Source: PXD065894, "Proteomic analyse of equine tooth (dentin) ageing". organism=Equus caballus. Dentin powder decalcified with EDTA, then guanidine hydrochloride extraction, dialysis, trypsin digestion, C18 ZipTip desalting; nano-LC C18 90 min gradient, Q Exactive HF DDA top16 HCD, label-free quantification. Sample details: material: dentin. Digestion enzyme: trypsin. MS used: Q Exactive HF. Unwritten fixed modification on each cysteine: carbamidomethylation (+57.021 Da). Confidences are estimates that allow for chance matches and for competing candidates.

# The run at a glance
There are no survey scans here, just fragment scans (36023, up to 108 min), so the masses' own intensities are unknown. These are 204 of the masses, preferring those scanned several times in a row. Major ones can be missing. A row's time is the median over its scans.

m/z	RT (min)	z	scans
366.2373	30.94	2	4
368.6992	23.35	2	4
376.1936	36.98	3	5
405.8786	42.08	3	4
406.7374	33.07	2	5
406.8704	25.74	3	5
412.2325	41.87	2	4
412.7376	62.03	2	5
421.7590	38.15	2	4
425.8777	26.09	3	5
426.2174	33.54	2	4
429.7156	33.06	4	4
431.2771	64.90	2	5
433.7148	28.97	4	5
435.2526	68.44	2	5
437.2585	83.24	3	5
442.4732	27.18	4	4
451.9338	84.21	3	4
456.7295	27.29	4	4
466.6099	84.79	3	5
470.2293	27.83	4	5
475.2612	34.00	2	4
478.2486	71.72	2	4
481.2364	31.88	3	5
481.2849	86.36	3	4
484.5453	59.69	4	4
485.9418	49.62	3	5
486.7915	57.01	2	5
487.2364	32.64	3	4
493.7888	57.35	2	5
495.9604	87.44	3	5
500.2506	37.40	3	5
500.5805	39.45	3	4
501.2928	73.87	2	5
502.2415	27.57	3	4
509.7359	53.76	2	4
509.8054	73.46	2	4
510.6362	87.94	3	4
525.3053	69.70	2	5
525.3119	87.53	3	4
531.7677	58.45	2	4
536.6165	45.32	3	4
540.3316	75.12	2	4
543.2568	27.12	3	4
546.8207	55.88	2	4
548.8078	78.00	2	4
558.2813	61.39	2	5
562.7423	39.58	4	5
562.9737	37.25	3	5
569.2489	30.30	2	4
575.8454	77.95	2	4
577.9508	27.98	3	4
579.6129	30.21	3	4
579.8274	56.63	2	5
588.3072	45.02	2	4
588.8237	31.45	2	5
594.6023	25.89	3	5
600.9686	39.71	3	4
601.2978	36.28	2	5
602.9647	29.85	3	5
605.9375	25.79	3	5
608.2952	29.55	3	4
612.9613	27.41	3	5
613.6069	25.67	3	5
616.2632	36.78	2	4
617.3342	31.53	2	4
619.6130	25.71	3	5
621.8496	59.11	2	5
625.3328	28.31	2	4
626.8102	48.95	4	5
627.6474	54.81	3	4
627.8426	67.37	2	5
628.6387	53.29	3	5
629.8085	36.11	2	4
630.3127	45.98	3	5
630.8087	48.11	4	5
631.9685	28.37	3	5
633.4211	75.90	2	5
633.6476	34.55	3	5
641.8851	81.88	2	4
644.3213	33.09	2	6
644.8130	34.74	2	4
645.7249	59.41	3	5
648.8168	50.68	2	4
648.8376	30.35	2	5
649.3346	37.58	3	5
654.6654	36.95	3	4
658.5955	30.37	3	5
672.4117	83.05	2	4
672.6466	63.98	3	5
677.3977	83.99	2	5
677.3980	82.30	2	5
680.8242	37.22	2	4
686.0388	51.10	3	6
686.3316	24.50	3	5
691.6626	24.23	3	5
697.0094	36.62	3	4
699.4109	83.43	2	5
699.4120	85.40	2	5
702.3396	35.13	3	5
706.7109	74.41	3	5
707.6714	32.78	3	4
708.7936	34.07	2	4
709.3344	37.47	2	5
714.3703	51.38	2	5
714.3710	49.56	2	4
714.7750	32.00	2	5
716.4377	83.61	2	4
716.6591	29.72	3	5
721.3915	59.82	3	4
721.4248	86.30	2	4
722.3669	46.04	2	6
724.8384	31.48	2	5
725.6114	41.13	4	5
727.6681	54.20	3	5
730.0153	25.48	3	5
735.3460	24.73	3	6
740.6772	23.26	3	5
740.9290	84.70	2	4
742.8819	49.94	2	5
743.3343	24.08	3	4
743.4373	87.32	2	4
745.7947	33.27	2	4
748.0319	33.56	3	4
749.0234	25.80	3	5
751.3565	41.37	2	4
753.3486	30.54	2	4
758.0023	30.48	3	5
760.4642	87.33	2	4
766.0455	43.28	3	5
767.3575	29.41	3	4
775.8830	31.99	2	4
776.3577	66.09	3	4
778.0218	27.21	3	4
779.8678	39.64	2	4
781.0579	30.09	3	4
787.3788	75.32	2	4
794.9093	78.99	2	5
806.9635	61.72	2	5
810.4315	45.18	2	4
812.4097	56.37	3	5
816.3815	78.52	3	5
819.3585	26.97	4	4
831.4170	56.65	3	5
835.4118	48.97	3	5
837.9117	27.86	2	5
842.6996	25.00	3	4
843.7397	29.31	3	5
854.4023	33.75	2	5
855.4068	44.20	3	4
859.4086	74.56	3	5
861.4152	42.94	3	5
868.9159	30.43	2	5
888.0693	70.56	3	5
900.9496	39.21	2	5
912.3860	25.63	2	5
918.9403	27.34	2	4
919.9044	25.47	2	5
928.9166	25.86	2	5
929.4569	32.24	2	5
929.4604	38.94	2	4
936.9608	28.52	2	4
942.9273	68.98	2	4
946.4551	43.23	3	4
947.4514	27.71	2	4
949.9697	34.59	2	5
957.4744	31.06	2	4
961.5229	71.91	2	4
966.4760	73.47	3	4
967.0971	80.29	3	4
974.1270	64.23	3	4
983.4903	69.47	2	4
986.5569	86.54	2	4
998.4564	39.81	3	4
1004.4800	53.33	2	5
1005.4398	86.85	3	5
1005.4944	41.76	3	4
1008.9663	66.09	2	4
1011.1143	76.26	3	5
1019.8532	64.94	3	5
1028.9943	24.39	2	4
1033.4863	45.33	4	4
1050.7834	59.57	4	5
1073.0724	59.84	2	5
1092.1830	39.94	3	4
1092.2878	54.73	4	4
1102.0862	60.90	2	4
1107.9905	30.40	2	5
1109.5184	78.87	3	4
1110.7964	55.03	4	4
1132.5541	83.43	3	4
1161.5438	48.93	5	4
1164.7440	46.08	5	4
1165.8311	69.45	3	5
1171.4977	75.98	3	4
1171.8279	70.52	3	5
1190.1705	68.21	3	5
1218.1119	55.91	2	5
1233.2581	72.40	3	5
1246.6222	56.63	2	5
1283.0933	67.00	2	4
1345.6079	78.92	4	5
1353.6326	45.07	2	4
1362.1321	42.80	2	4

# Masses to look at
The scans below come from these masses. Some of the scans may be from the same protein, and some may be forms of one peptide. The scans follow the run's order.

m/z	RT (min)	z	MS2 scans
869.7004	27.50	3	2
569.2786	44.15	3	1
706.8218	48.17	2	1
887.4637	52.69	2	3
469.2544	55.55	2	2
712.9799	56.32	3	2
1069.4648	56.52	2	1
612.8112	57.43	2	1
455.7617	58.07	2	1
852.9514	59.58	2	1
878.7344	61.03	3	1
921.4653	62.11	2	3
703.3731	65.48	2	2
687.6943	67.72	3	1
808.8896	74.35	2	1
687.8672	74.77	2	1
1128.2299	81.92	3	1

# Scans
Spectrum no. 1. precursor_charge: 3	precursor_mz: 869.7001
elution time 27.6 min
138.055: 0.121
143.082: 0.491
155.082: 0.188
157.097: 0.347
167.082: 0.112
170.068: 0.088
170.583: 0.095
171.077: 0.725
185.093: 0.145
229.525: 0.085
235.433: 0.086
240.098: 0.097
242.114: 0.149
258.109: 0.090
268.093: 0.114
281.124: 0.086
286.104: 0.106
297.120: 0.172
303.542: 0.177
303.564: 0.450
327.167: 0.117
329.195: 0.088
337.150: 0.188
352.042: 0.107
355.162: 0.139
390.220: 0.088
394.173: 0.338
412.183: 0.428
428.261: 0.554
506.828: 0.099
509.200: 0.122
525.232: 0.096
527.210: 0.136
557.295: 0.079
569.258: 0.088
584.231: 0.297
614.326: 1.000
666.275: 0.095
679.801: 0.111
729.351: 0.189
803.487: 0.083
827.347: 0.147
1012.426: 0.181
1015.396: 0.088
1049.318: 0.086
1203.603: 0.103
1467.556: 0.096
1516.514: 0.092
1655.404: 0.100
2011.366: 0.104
Ranked matches:
1. GDP[+15.9949]GPSGP[+15.9949]P[+15.9949]GPP[+15.9949]GDDGERGDDGEVGPR | 0.20
2. GDP[+15.9949]GPSGPP[+15.9949]GP[+15.9949]P[+15.9949]GDDGERGDDGEVGPR | 0.20
3. other | 0.60
These differ only in where the modification sits.
Annotated peaks under the best match:
| m/z | ion |
|---|---|
| 242.11 | int. GPS |
| 258.11 | a(3) |
| 268.09 | b(3)-H2O |
| 286.10 | b(3) |
| 329.20 | y(3) |
| 355.16 | int. P[+15.9949]GPS |
| 412.18 | int. P[+15.9949]GPSG |
| 428.26 | y(4) |
| 509.20 | b(6)-H2O |
| 525.23 | int. P[+15.9949]GPSGP[+15.9949] |
| 527.21 | b(6) |
| 584.23 | b(7) |
| 614.33 | y(6) |
| 679.80 | y(13)++ |
| 729.35 | y(7) |
| 827.35 | y(8)-NH3 |
| 1012.43 | y(20)++ |

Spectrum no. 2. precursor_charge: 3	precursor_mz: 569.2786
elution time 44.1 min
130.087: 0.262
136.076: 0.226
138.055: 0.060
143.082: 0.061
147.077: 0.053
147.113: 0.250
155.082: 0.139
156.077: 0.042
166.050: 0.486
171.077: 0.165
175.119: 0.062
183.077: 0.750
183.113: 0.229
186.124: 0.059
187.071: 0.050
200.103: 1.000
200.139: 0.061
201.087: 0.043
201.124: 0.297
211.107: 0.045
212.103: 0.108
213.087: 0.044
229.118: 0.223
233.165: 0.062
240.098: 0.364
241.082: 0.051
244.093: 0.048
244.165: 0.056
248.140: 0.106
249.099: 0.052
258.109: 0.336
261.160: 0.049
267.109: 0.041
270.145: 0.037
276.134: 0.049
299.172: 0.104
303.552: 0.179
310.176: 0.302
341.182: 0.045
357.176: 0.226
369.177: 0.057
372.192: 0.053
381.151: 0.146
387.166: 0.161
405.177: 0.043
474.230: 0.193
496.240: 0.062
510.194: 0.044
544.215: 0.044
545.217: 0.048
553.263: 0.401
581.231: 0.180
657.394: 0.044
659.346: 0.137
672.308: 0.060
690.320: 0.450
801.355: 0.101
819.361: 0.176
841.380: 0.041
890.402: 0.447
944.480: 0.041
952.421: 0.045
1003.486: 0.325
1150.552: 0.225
Ranked matches:
1. AQVEQFLAEHGGEYK | 0.99
Annotated peaks:
| m/z | ion |
|---|---|
| 130.09 | y(1)-NH3 |
| 136.08 | immonium Y |
| 147.08 | y(2)-NH3++ |
| 147.11 | y(1) |
| 183.08 | b(2)-NH3 |
| 187.07 | int. GE |
| 200.10 | b(2) |
| 201.09 | int. AE |
| 201.12 | int. VE-CO |
| 211.11 | y(3)-H2O++ |
| 229.12 | int. VE |
| 233.17 | int. FL-CO |
| 240.10 | int. EQ-H2O |
| 244.09 | int. GGE |
| 248.14 | int. QF-CO |
| 249.10 | int. EH-H2O |
| 258.11 | int. EQ |
| 261.16 | int. FL |
| 267.11 | int. EH |
| 276.13 | int. QF |
| 299.17 | b(3) |
| 310.18 | y(2) |
| 357.18 | int. QVE |
| 381.15 | int. EHGG |
| 387.17 | int. EQF-H2O |
| 405.18 | int. EQF |
| 496.24 | y(4) |
| 553.26 | y(5) |
| 672.31 | y(6)-H2O |
| 690.32 | y(6) |
| 801.36 | y(7)-H2O |
| 819.36 | y(7) |
| 890.40 | y(8) |
| 1003.49 | y(9) |
| 1150.55 | y(10) |

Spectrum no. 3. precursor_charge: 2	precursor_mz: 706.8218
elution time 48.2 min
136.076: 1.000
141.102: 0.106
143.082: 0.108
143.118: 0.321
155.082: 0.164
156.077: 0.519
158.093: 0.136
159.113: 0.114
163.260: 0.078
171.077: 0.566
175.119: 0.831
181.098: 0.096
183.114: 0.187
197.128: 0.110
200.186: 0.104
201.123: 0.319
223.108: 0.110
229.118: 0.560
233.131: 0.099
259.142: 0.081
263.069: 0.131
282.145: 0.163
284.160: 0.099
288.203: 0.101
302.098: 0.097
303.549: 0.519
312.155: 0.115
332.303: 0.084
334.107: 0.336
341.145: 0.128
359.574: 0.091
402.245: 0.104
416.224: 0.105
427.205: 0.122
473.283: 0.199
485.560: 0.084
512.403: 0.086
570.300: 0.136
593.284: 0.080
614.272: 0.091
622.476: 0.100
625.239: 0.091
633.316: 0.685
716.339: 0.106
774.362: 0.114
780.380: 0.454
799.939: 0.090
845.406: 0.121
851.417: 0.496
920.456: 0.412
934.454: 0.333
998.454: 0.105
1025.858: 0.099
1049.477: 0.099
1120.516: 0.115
Ranked matches:
1. LDADM[+15.9949]AFCANIR | 0.99
Annotated peaks:
| m/z | ion |
|---|---|
| 158.09 | y(1)-NH3 |
| 175.12 | y(1) |
| 201.12 | a(2) |
| 229.12 | b(2) |
| 282.15 | b(3)-H2O |
| 288.20 | y(2) |
| 302.10 | int. DAD |
| 334.11 | int. ADM[+15.9949] |
| 402.25 | y(3) |
| 473.28 | y(4) |
| 633.32 | y(5) |
| 780.38 | y(6) |
| 851.42 | y(7) |
| 934.45 | y(8)-CH4SO |
| 998.45 | y(8) |
| 1049.48 | y(9)-CH4SO |
| 1120.52 | y(10)-CH4SO |

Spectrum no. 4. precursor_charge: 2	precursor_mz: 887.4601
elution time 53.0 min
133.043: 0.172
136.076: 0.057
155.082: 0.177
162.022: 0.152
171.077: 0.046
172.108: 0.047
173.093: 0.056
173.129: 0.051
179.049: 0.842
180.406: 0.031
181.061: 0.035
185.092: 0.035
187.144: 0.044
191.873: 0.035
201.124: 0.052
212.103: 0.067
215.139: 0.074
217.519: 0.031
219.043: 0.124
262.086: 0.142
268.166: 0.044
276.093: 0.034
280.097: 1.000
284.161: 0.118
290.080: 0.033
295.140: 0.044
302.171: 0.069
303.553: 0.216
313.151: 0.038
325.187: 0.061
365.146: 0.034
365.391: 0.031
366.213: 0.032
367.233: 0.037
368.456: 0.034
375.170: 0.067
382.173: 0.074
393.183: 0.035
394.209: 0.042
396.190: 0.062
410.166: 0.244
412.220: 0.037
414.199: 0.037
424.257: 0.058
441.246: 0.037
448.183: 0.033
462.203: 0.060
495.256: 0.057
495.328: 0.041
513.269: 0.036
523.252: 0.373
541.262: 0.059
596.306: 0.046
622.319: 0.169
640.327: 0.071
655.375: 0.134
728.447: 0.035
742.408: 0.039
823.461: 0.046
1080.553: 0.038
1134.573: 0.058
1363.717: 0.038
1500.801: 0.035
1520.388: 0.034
Ranked matches:
1. ESGPGLVKPSQTLSLTC | 0.90
Annotated peaks:
| m/z | ion |
|---|---|
| 133.04 | immonium C(cam) |
| 155.08 | int. GP |
| 173.13 | int. LS-CO |
| 179.05 | y(1) |
| 185.09 | int. PS |
| 187.14 | int. TL-CO |
| 201.12 | int. LS |
| 212.10 | int. GPG |
| 215.14 | int. TL |
| 262.09 | y(2)-H2O |
| 268.17 | int. PGL |
| 280.10 | y(2) |
| 284.16 | int. TLS-H2O |
| 295.14 | int. PSQ-H2O |
| 302.17 | int. TLS |
| 313.15 | int. PSQ |
| 325.19 | int. GPGL |
| 367.23 | int. PGLV |
| 375.17 | y(3)-H2O |
| 393.18 | y(3) |
| 410.17 | b(5)-H2O |
| 414.20 | int. PSQT |
| 441.25 | int. KPSQ |
| 462.20 | y(4)-H2O |
| 495.33 | int. PGLVK |
| 513.27 | a(6) |
| 523.25 | b(6)-H2O |
| 541.26 | b(6) |
| 622.32 | b(7)-H2O |
| 640.33 | b(7) |
| 742.41 | y(14)-NH3++ |
| 1080.55 | b(11) |
| 1134.57 | y(10) |
| 1363.72 | b(14)-H2O |
| 1500.80 | y(14) |

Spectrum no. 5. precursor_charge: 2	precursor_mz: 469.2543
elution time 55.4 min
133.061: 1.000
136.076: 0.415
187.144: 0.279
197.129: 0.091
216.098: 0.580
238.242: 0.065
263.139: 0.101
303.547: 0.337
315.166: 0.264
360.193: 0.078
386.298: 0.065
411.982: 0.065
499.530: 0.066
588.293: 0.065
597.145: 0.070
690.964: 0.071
Ranked matches:
1. SQVYLTLN | 0.30
2. other | 0.70
Annotated peaks:
| m/z | ion |
|---|---|
| 133.06 | y(1) |
| 136.08 | immonium Y |
| 216.10 | b(2) |
| 263.14 | int. VY |
| 315.17 | b(3) |

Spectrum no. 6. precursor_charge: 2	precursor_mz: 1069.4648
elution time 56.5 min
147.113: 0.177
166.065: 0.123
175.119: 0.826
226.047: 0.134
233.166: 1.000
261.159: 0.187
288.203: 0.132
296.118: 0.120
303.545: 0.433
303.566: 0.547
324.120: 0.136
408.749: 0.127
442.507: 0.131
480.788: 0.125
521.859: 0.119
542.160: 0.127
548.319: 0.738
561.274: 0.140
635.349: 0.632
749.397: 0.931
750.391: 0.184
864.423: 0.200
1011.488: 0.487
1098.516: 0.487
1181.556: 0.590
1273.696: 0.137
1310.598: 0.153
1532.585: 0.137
Ranked matches:
1. FLGSNDEEM[+15.9949]SFDNSPYIR picked at isotope +1 | 0.95
Annotated peaks:
| m/z | ion |
|---|---|
| 175.12 | y(1) |
| 233.17 | a(2) |
| 261.16 | b(2) |
| 288.20 | y(2) |
| 548.32 | y(4) |
| 635.35 | y(5) |
| 749.40 | y(6) |
| 864.42 | y(7) |
| 1011.49 | y(8) |
| 1098.52 | y(9) |
| 1181.56 | y(10)-CH4SO |
| 1310.60 | y(11)-CH4SO |

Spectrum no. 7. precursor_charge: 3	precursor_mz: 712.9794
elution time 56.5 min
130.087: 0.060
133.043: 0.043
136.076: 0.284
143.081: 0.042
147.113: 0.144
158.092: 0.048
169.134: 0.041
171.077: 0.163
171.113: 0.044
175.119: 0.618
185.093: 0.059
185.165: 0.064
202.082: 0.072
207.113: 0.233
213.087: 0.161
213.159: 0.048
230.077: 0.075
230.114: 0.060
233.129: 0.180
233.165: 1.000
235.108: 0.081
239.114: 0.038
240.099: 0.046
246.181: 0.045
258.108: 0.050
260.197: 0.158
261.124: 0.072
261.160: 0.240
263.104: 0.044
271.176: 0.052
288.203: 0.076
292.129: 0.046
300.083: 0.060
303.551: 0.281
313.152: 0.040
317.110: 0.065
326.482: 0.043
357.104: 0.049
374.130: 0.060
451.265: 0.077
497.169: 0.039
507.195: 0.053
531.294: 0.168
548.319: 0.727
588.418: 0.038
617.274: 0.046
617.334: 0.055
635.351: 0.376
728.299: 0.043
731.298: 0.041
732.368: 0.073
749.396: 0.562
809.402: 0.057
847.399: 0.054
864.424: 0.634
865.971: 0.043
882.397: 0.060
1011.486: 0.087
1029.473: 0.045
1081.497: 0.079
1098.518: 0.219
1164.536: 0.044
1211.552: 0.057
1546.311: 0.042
Ranked matches:
1. FLGSNDEEM[+15.9949]SFDNSPYIR | 0.99
Annotated peaks:
| m/z | ion |
|---|---|
| 136.08 | immonium Y |
| 158.09 | y(1)-NH3 |
| 171.11 | int. LG |
| 175.12 | y(1) |
| 185.09 | int. SP |
| 202.08 | int. SN |
| 207.11 | int. SF-CO |
| 230.08 | int. ND |
| 233.13 | int. PY-CO |
| 233.17 | a(2) |
| 235.11 | int. SF |
| 261.12 | int. PY |
| 261.16 | b(2) |
| 263.10 | int. FD |
| 271.18 | y(2)-NH3 |
| 288.20 | y(2) |
| 317.11 | int. SND |
| 374.13 | int. GSND |
| 451.27 | y(3) |
| 497.17 | int. M[+15.9949]SFD |
| 531.29 | y(4)-NH3 |
| 548.32 | y(4) |
| 617.33 | y(5)-H2O |
| 635.35 | y(5) |
| 732.37 | y(6)-NH3 |
| 749.40 | y(6) |
| 847.40 | y(7)-NH3 |
| 864.42 | y(7) |
| 1011.49 | y(8) |
| 1081.50 | y(9)-NH3 |
| 1098.52 | y(9) |

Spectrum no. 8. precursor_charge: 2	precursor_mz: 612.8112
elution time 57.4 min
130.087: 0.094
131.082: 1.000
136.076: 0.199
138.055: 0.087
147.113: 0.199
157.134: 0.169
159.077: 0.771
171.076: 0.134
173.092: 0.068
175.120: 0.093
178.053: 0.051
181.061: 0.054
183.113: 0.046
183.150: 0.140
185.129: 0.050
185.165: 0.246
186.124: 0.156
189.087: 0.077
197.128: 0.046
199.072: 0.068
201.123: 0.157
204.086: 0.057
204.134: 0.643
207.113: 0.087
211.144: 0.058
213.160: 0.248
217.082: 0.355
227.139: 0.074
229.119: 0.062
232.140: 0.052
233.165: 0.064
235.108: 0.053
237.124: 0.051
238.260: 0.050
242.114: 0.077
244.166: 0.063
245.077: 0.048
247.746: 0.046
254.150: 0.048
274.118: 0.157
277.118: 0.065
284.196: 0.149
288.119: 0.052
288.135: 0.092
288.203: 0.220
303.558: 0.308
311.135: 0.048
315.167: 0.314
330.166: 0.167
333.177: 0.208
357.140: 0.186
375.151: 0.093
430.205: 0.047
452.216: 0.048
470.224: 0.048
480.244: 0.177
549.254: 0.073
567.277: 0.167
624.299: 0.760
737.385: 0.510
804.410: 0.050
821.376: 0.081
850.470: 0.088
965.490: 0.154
Ranked matches:
1. SATDLLGSFEGK | 0.99
Annotated peaks:
| m/z | ion |
|---|---|
| 130.09 | y(1)-NH3 |
| 131.08 | a(2) |
| 147.11 | y(1) |
| 159.08 | b(2) |
| 173.09 | int. AT |
| 186.12 | y(2)-H2O |
| 189.09 | int. TD-CO |
| 199.07 | int. TD-H2O |
| 201.12 | int. DL-CO |
| 204.13 | y(2) |
| 207.11 | int. SF-CO |
| 217.08 | int. TD |
| 229.12 | int. DL |
| 235.11 | int. SF |
| 242.11 | b(3)-H2O |
| 277.12 | int. FE |
| 284.20 | int. LLG |
| 288.12 | int. ATD |
| 315.17 | y(3)-H2O |
| 330.17 | int. TDL |
| 333.18 | y(3) |
| 357.14 | b(4)-H2O |
| 375.15 | b(4) |
| 470.22 | b(5)-H2O |
| 480.24 | y(4) |
| 567.28 | y(5) |
| 624.30 | y(6) |
| 737.39 | y(7) |
| 850.47 | y(8) |
| 965.49 | y(9) |

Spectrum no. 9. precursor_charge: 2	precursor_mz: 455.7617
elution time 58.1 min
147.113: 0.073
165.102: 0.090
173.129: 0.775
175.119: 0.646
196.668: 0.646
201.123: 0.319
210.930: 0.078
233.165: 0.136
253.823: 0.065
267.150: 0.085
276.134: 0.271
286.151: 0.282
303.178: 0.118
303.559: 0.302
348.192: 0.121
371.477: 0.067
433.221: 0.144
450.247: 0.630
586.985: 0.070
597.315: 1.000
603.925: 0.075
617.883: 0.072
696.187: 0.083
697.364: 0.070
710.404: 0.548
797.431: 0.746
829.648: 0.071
Ranked matches:
1. LSLFFQR | 0.99
Annotated peaks:
| m/z | ion |
|---|---|
| 173.13 | a(2) |
| 175.12 | y(1) |
| 201.12 | b(2) |
| 276.13 | int. FQ |
| 286.15 | y(2)-NH3 |
| 303.18 | y(2) |
| 348.19 | int. SLF |
| 433.22 | y(3)-NH3 |
| 450.25 | y(3) |
| 597.32 | y(4) |
| 710.40 | y(5) |
| 797.43 | y(6) |

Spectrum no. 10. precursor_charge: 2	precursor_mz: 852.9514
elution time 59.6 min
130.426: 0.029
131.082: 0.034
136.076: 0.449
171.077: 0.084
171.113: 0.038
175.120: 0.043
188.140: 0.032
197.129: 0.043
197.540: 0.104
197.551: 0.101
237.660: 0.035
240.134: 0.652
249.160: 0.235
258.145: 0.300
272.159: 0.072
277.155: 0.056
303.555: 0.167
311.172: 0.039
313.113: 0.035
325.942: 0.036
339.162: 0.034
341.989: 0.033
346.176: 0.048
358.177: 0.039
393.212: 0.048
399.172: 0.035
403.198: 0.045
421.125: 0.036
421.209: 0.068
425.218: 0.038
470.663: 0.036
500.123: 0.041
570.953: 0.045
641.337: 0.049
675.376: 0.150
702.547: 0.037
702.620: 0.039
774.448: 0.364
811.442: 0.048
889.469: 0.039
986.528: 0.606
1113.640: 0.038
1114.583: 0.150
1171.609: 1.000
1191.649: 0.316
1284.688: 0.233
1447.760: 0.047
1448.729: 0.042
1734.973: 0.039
Ranked matches:
1. GSIYIGGAPDVATLTGGR | 0.99
Annotated peaks:
| m/z | ion |
|---|---|
| 136.08 | immonium Y |
| 171.11 | int. IG |
| 175.12 | y(1) |
| 240.13 | b(3)-H2O |
| 249.16 | int. IY-CO |
| 258.15 | b(3) |
| 272.16 | int. VAT |
| 277.16 | int. IY |
| 393.21 | a(4) |
| 403.20 | b(4)-H2O |
| 421.21 | b(4) |
| 675.38 | y(7) |
| 774.45 | y(8) |
| 889.47 | y(9) |
| 986.53 | y(10) |
| 1114.58 | y(12) |
| 1171.61 | y(13) |
| 1284.69 | y(14) |
| 1447.76 | y(15) |

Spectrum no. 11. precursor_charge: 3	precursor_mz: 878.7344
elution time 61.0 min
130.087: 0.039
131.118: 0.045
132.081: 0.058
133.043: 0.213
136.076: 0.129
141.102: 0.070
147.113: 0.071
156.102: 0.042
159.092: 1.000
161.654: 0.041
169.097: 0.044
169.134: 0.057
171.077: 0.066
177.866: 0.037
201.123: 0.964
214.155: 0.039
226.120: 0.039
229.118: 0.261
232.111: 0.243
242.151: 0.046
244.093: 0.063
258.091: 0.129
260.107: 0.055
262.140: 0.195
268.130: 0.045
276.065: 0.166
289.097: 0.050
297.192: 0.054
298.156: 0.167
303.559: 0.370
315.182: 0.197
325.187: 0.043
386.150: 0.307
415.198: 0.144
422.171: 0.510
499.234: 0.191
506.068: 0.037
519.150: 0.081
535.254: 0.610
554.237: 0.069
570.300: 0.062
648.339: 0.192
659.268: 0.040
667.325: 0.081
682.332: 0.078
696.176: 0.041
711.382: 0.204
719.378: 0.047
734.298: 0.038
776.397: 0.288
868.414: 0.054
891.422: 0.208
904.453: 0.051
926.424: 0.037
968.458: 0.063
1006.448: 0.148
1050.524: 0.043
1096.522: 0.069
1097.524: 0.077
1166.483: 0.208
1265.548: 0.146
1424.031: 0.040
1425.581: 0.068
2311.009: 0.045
Ranked matches:
1. DIWKPAPCQICVCDN[+0.9840]GAILCDK | 0.99
Annotated peaks:
| m/z | ion |
|---|---|
| 130.09 | y(1)-NH3 |
| 133.04 | immonium C(cam) |
| 141.10 | int. PA-CO |
| 147.11 | y(1) |
| 159.09 | immonium W |
| 169.10 | int. PA |
| 201.12 | a(2) |
| 214.16 | int. QI-CO |
| 229.12 | b(2) |
| 232.11 | int. CV-CO |
| 242.15 | int. QI |
| 244.09 | int. N[+0.9840]GA |
| 258.09 | int. PC |
| 260.11 | int. CV |
| 262.14 | y(2) |
| 268.13 | y(4)++ |
| 276.07 | int. CD |
| 289.10 | int. CQ |
| 297.19 | int. KPA |
| 315.18 | int. WK |
| 386.15 | int. PCQ |
| 415.20 | b(3) |
| 422.17 | y(3) |
| 499.23 | int. PCQI |
| 535.25 | y(4) |
| 554.24 | int. PAPCQ |
| 648.34 | y(5) |
| 659.27 | int. PCQIC |
| 667.33 | int. PAPCQI |
| 711.38 | b(6) |
| 719.38 | y(6) |
| 776.40 | y(7) |
| 891.42 | y(8) |
| 968.46 | b(8) |
| 1006.45 | y(9) |
| 1096.52 | b(9) |
| 1097.52 | b(9) isotope |
| 1166.48 | y(10) |
| 1265.55 | y(11) |
| 1425.58 | y(12) |

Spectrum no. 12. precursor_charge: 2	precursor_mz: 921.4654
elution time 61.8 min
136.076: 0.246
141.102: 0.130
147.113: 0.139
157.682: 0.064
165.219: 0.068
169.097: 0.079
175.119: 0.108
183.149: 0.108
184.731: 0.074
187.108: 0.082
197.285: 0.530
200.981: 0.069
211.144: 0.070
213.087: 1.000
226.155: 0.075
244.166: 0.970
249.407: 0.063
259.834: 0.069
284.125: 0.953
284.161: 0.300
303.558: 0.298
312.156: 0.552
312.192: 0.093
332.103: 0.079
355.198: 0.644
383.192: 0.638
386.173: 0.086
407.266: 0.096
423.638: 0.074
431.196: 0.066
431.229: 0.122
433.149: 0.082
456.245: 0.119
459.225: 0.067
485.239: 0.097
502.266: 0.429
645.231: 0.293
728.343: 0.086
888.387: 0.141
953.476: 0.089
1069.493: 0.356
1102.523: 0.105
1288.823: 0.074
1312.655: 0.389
Ranked matches:
1. APDVFPLTICGNTPDPK | 0.99
Annotated peaks:
| m/z | ion |
|---|---|
| 141.10 | a(2) |
| 147.11 | y(1) |
| 169.10 | b(2) |
| 226.16 | y(2)-H2O |
| 244.17 | y(2) |
| 284.13 | b(3) |
| 312.16 | int. PDV |
| 312.19 | int. PLT |
| 332.10 | int. CGN |
| 355.20 | a(4) |
| 383.19 | b(4) |
| 433.15 | int. CGNT |
| 456.25 | y(4) |
| 459.23 | int. PDVF |
| 888.39 | y(8) |
| 1102.52 | y(10) |
| 1312.66 | y(12) |

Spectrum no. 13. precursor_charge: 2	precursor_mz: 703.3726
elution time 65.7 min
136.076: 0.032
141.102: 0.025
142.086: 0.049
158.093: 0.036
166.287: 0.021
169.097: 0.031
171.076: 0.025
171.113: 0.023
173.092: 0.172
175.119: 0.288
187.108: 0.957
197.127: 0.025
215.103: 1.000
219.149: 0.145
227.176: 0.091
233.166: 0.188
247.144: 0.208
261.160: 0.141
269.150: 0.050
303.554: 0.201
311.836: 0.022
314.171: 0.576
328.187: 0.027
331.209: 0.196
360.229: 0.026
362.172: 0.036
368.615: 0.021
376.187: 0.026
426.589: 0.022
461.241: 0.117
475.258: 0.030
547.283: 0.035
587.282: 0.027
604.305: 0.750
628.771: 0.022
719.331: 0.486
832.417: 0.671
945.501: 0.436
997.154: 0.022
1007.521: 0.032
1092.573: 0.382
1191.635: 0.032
Ranked matches:
1. DVVFLIDGSEGVR | 0.99
Annotated peaks:
| m/z | ion |
|---|---|
| 158.09 | y(1)-NH3 |
| 175.12 | y(1) |
| 187.11 | a(2) |
| 215.10 | b(2) |
| 219.15 | int. VF-CO |
| 227.18 | int. LI |
| 233.17 | int. FL-CO |
| 247.14 | int. VF |
| 261.16 | int. FL |
| 314.17 | b(3) |
| 331.21 | y(3) |
| 360.23 | int. VFL |
| 461.24 | b(4) |
| 547.28 | y(5) |
| 587.28 | y(6)-NH3 |
| 604.31 | y(6) |
| 719.33 | y(7) |
| 832.42 | y(8) |
| 945.50 | y(9) |
| 1092.57 | y(10) |
| 1191.64 | y(11) |

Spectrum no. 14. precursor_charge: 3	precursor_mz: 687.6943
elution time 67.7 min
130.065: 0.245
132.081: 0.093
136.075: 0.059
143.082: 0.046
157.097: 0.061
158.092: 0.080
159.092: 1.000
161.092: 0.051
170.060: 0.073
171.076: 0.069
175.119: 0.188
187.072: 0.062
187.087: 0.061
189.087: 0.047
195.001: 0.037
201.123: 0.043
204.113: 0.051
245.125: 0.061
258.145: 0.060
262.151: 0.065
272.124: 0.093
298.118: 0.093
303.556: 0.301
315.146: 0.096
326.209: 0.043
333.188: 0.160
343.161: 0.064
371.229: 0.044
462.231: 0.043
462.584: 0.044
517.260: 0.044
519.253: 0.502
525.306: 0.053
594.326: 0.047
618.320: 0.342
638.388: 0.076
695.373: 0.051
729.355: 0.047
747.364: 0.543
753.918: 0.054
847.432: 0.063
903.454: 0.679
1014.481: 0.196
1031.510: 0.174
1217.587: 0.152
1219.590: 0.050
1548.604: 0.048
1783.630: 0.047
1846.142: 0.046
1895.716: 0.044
Ranked matches:
1. TSTASGLLLWQGVEVGEASR | 0.99
Annotated peaks:
| m/z | ion |
|---|---|
| 157.10 | int. GV |
| 158.09 | y(1)-NH3 |
| 159.09 | immonium W |
| 161.09 | a(2) |
| 171.08 | b(2)-H2O |
| 175.12 | y(1) |
| 187.07 | int. GE |
| 189.09 | b(2) |
| 245.13 | y(2)-NH3 |
| 258.15 | int. SGL |
| 262.15 | y(2) |
| 272.12 | b(3)-H2O |
| 315.15 | int. WQ |
| 333.19 | y(3) |
| 343.16 | b(4)-H2O |
| 371.23 | int. SGLL |
| 462.23 | y(4) |
| 519.25 | y(5) |
| 729.36 | y(7)-H2O |
| 747.36 | y(7) |
| 903.45 | y(9) |
| 1014.48 | y(10)-NH3 |
| 1031.51 | y(10) |
| 1217.59 | y(11) |

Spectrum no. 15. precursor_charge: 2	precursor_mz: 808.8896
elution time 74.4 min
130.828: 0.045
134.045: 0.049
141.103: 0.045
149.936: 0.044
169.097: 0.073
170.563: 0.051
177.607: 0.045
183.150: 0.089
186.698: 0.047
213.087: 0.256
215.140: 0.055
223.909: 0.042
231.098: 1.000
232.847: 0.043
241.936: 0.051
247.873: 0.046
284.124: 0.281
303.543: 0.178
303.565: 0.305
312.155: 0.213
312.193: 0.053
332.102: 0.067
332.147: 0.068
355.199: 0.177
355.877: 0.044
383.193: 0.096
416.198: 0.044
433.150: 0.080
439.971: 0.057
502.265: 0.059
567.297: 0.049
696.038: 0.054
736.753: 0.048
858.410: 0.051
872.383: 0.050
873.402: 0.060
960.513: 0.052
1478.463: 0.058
Compared with scan 12, this peptide measures about 225.15 Da lighter. Recurring here: that scan's b(2), b(3) and b(4). Shifted by that mass: that scan's y(4) to 231.10 (y(2) here).
Ranked matches:
1. APDVFPLTICGNTPD | 0.85
2. other | 0.15
Annotated peaks:
| m/z | ion |
|---|---|
| 134.05 | y(1) |
| 141.10 | a(2) |
| 169.10 | b(2) |
| 213.09 | y(2)-H2O |
| 215.14 | int. LT |
| 231.10 | y(2) |
| 284.12 | b(3) |
| 312.16 | int. PDV |
| 312.19 | int. PLT |
| 332.10 | int. CGN |
| 332.15 | y(3) |
| 355.20 | a(4) |
| 383.19 | b(4) |
| 433.15 | int. CGNT |

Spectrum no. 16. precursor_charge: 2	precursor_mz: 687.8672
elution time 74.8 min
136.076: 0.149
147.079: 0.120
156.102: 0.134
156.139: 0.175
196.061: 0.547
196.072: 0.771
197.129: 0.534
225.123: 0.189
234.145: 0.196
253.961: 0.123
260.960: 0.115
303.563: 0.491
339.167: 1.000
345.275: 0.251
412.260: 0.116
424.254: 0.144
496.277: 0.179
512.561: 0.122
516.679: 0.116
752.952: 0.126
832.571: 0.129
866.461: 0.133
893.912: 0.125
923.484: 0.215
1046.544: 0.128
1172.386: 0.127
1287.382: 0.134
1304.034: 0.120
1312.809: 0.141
Ranked matches:
1. [-17.0265]-QINIGGALEYVSK | 0.99
Annotated peaks:
| m/z | ion |
|---|---|
| 136.08 | immonium Y |
| 197.13 | a(2) |
| 225.12 | b(2) |
| 234.15 | y(2) |
| 339.17 | b(3) |
| 496.28 | y(4) |
| 866.46 | y(8) |
| 923.48 | y(9) |

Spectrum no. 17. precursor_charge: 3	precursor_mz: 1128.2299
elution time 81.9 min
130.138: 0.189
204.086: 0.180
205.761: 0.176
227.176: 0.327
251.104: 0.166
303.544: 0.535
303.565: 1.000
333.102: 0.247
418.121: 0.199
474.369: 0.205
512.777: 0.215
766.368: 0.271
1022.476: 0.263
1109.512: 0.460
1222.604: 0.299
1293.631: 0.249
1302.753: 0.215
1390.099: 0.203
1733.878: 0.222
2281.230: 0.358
Ranked matches:
1. LLVISAPSDEDWAYSQQLAALSGQACNFGLR picked at isotope +2 | 0.60
2. other | 0.40
Annotated peaks:
| m/z | ion |
|---|---|
| 227.18 | b(2) |
| 766.37 | y(6) |
| 1022.48 | y(9) |
| 1109.51 | y(10) |
| 1222.60 | y(11) |
| 1293.63 | y(12) |
| 1733.88 | y(16) |

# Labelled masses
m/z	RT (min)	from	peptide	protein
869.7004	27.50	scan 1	GDP[+15.9949]GPSGP[+15.9949]P[+15.9949]GPP[+15.9949]GDDGERGDDGEVGPR (only a guess)	COL5A1, if the peptide is right
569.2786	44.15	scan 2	AQVEQFLAEHGGEYK	PLOD1
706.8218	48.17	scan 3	LDADM[+15.9949]AFCANIR	PLOD1
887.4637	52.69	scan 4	ESGPGLVKPSQTLSLTC	IGHM
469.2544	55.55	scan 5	SQVYLTLN (only a guess)	IGHM, if the peptide is right
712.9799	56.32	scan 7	FLGSNDEEM[+15.9949]SFDNSPYIR	COL5A1
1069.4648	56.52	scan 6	FLGSNDEEM[+15.9949]SFDNSPYIR picked at isotope +1	COL5A1
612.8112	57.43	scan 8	SATDLLGSFEGK	CCDC80
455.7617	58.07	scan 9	LSLFFQR	PLOD1
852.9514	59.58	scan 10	GSIYIGGAPDVATLTGGR	HSPG2
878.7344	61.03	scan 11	DIWKPAPCQICVCDN[+0.9840]GAILCDK	COL5A2
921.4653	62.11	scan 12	APDVFPLTICGNTPDPK	IGHM
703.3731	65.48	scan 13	DVVFLIDGSEGVR	COL6A3
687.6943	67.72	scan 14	TSTASGLLLWQGVEVGEASR	HSPG2
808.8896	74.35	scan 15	APDVFPLTICGNTPD	IGHM
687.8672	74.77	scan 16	[-17.0265]-QINIGGALEYVSK	COL6A3
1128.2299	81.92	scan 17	LLVISAPSDEDWAYSQQLAALSGQACNFGLR picked at isotope +2 (uncertain)	CCDC80, if the peptide is right

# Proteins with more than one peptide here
- Scans 2, 3 and 9: 3 peptides of Procollagen-lysine,2-oxoglutarate 5-dioxygenase 1 (PLOD1, A0A9L0T8Q4). These scans cover residues 289-295, 319-333 and 465-476 of its 715 residues.
- Scans 4, 12 and 15: 3 peptides of Immunoglobulin heavy constant mu (IGHM, H9GZQ9). These scans cover residues 25-41 and 135-151 of its 525 residues. Scan 5 may belong here too.
- Scans 10 and 14: 2 peptides of Basement membrane-specific heparan sulfate proteoglycan core protein (HSPG2, F7DMY7). These scans cover residues 4270-4289 and 4364-4381 of its 4425 residues.
- Scans 13 and 16: 2 peptides of Collagen alpha-3(VI) chain (COL6A3, A0A5F5PTP6). These scans cover residues 1135-1147 and 1415-1427 of its 3273 residues.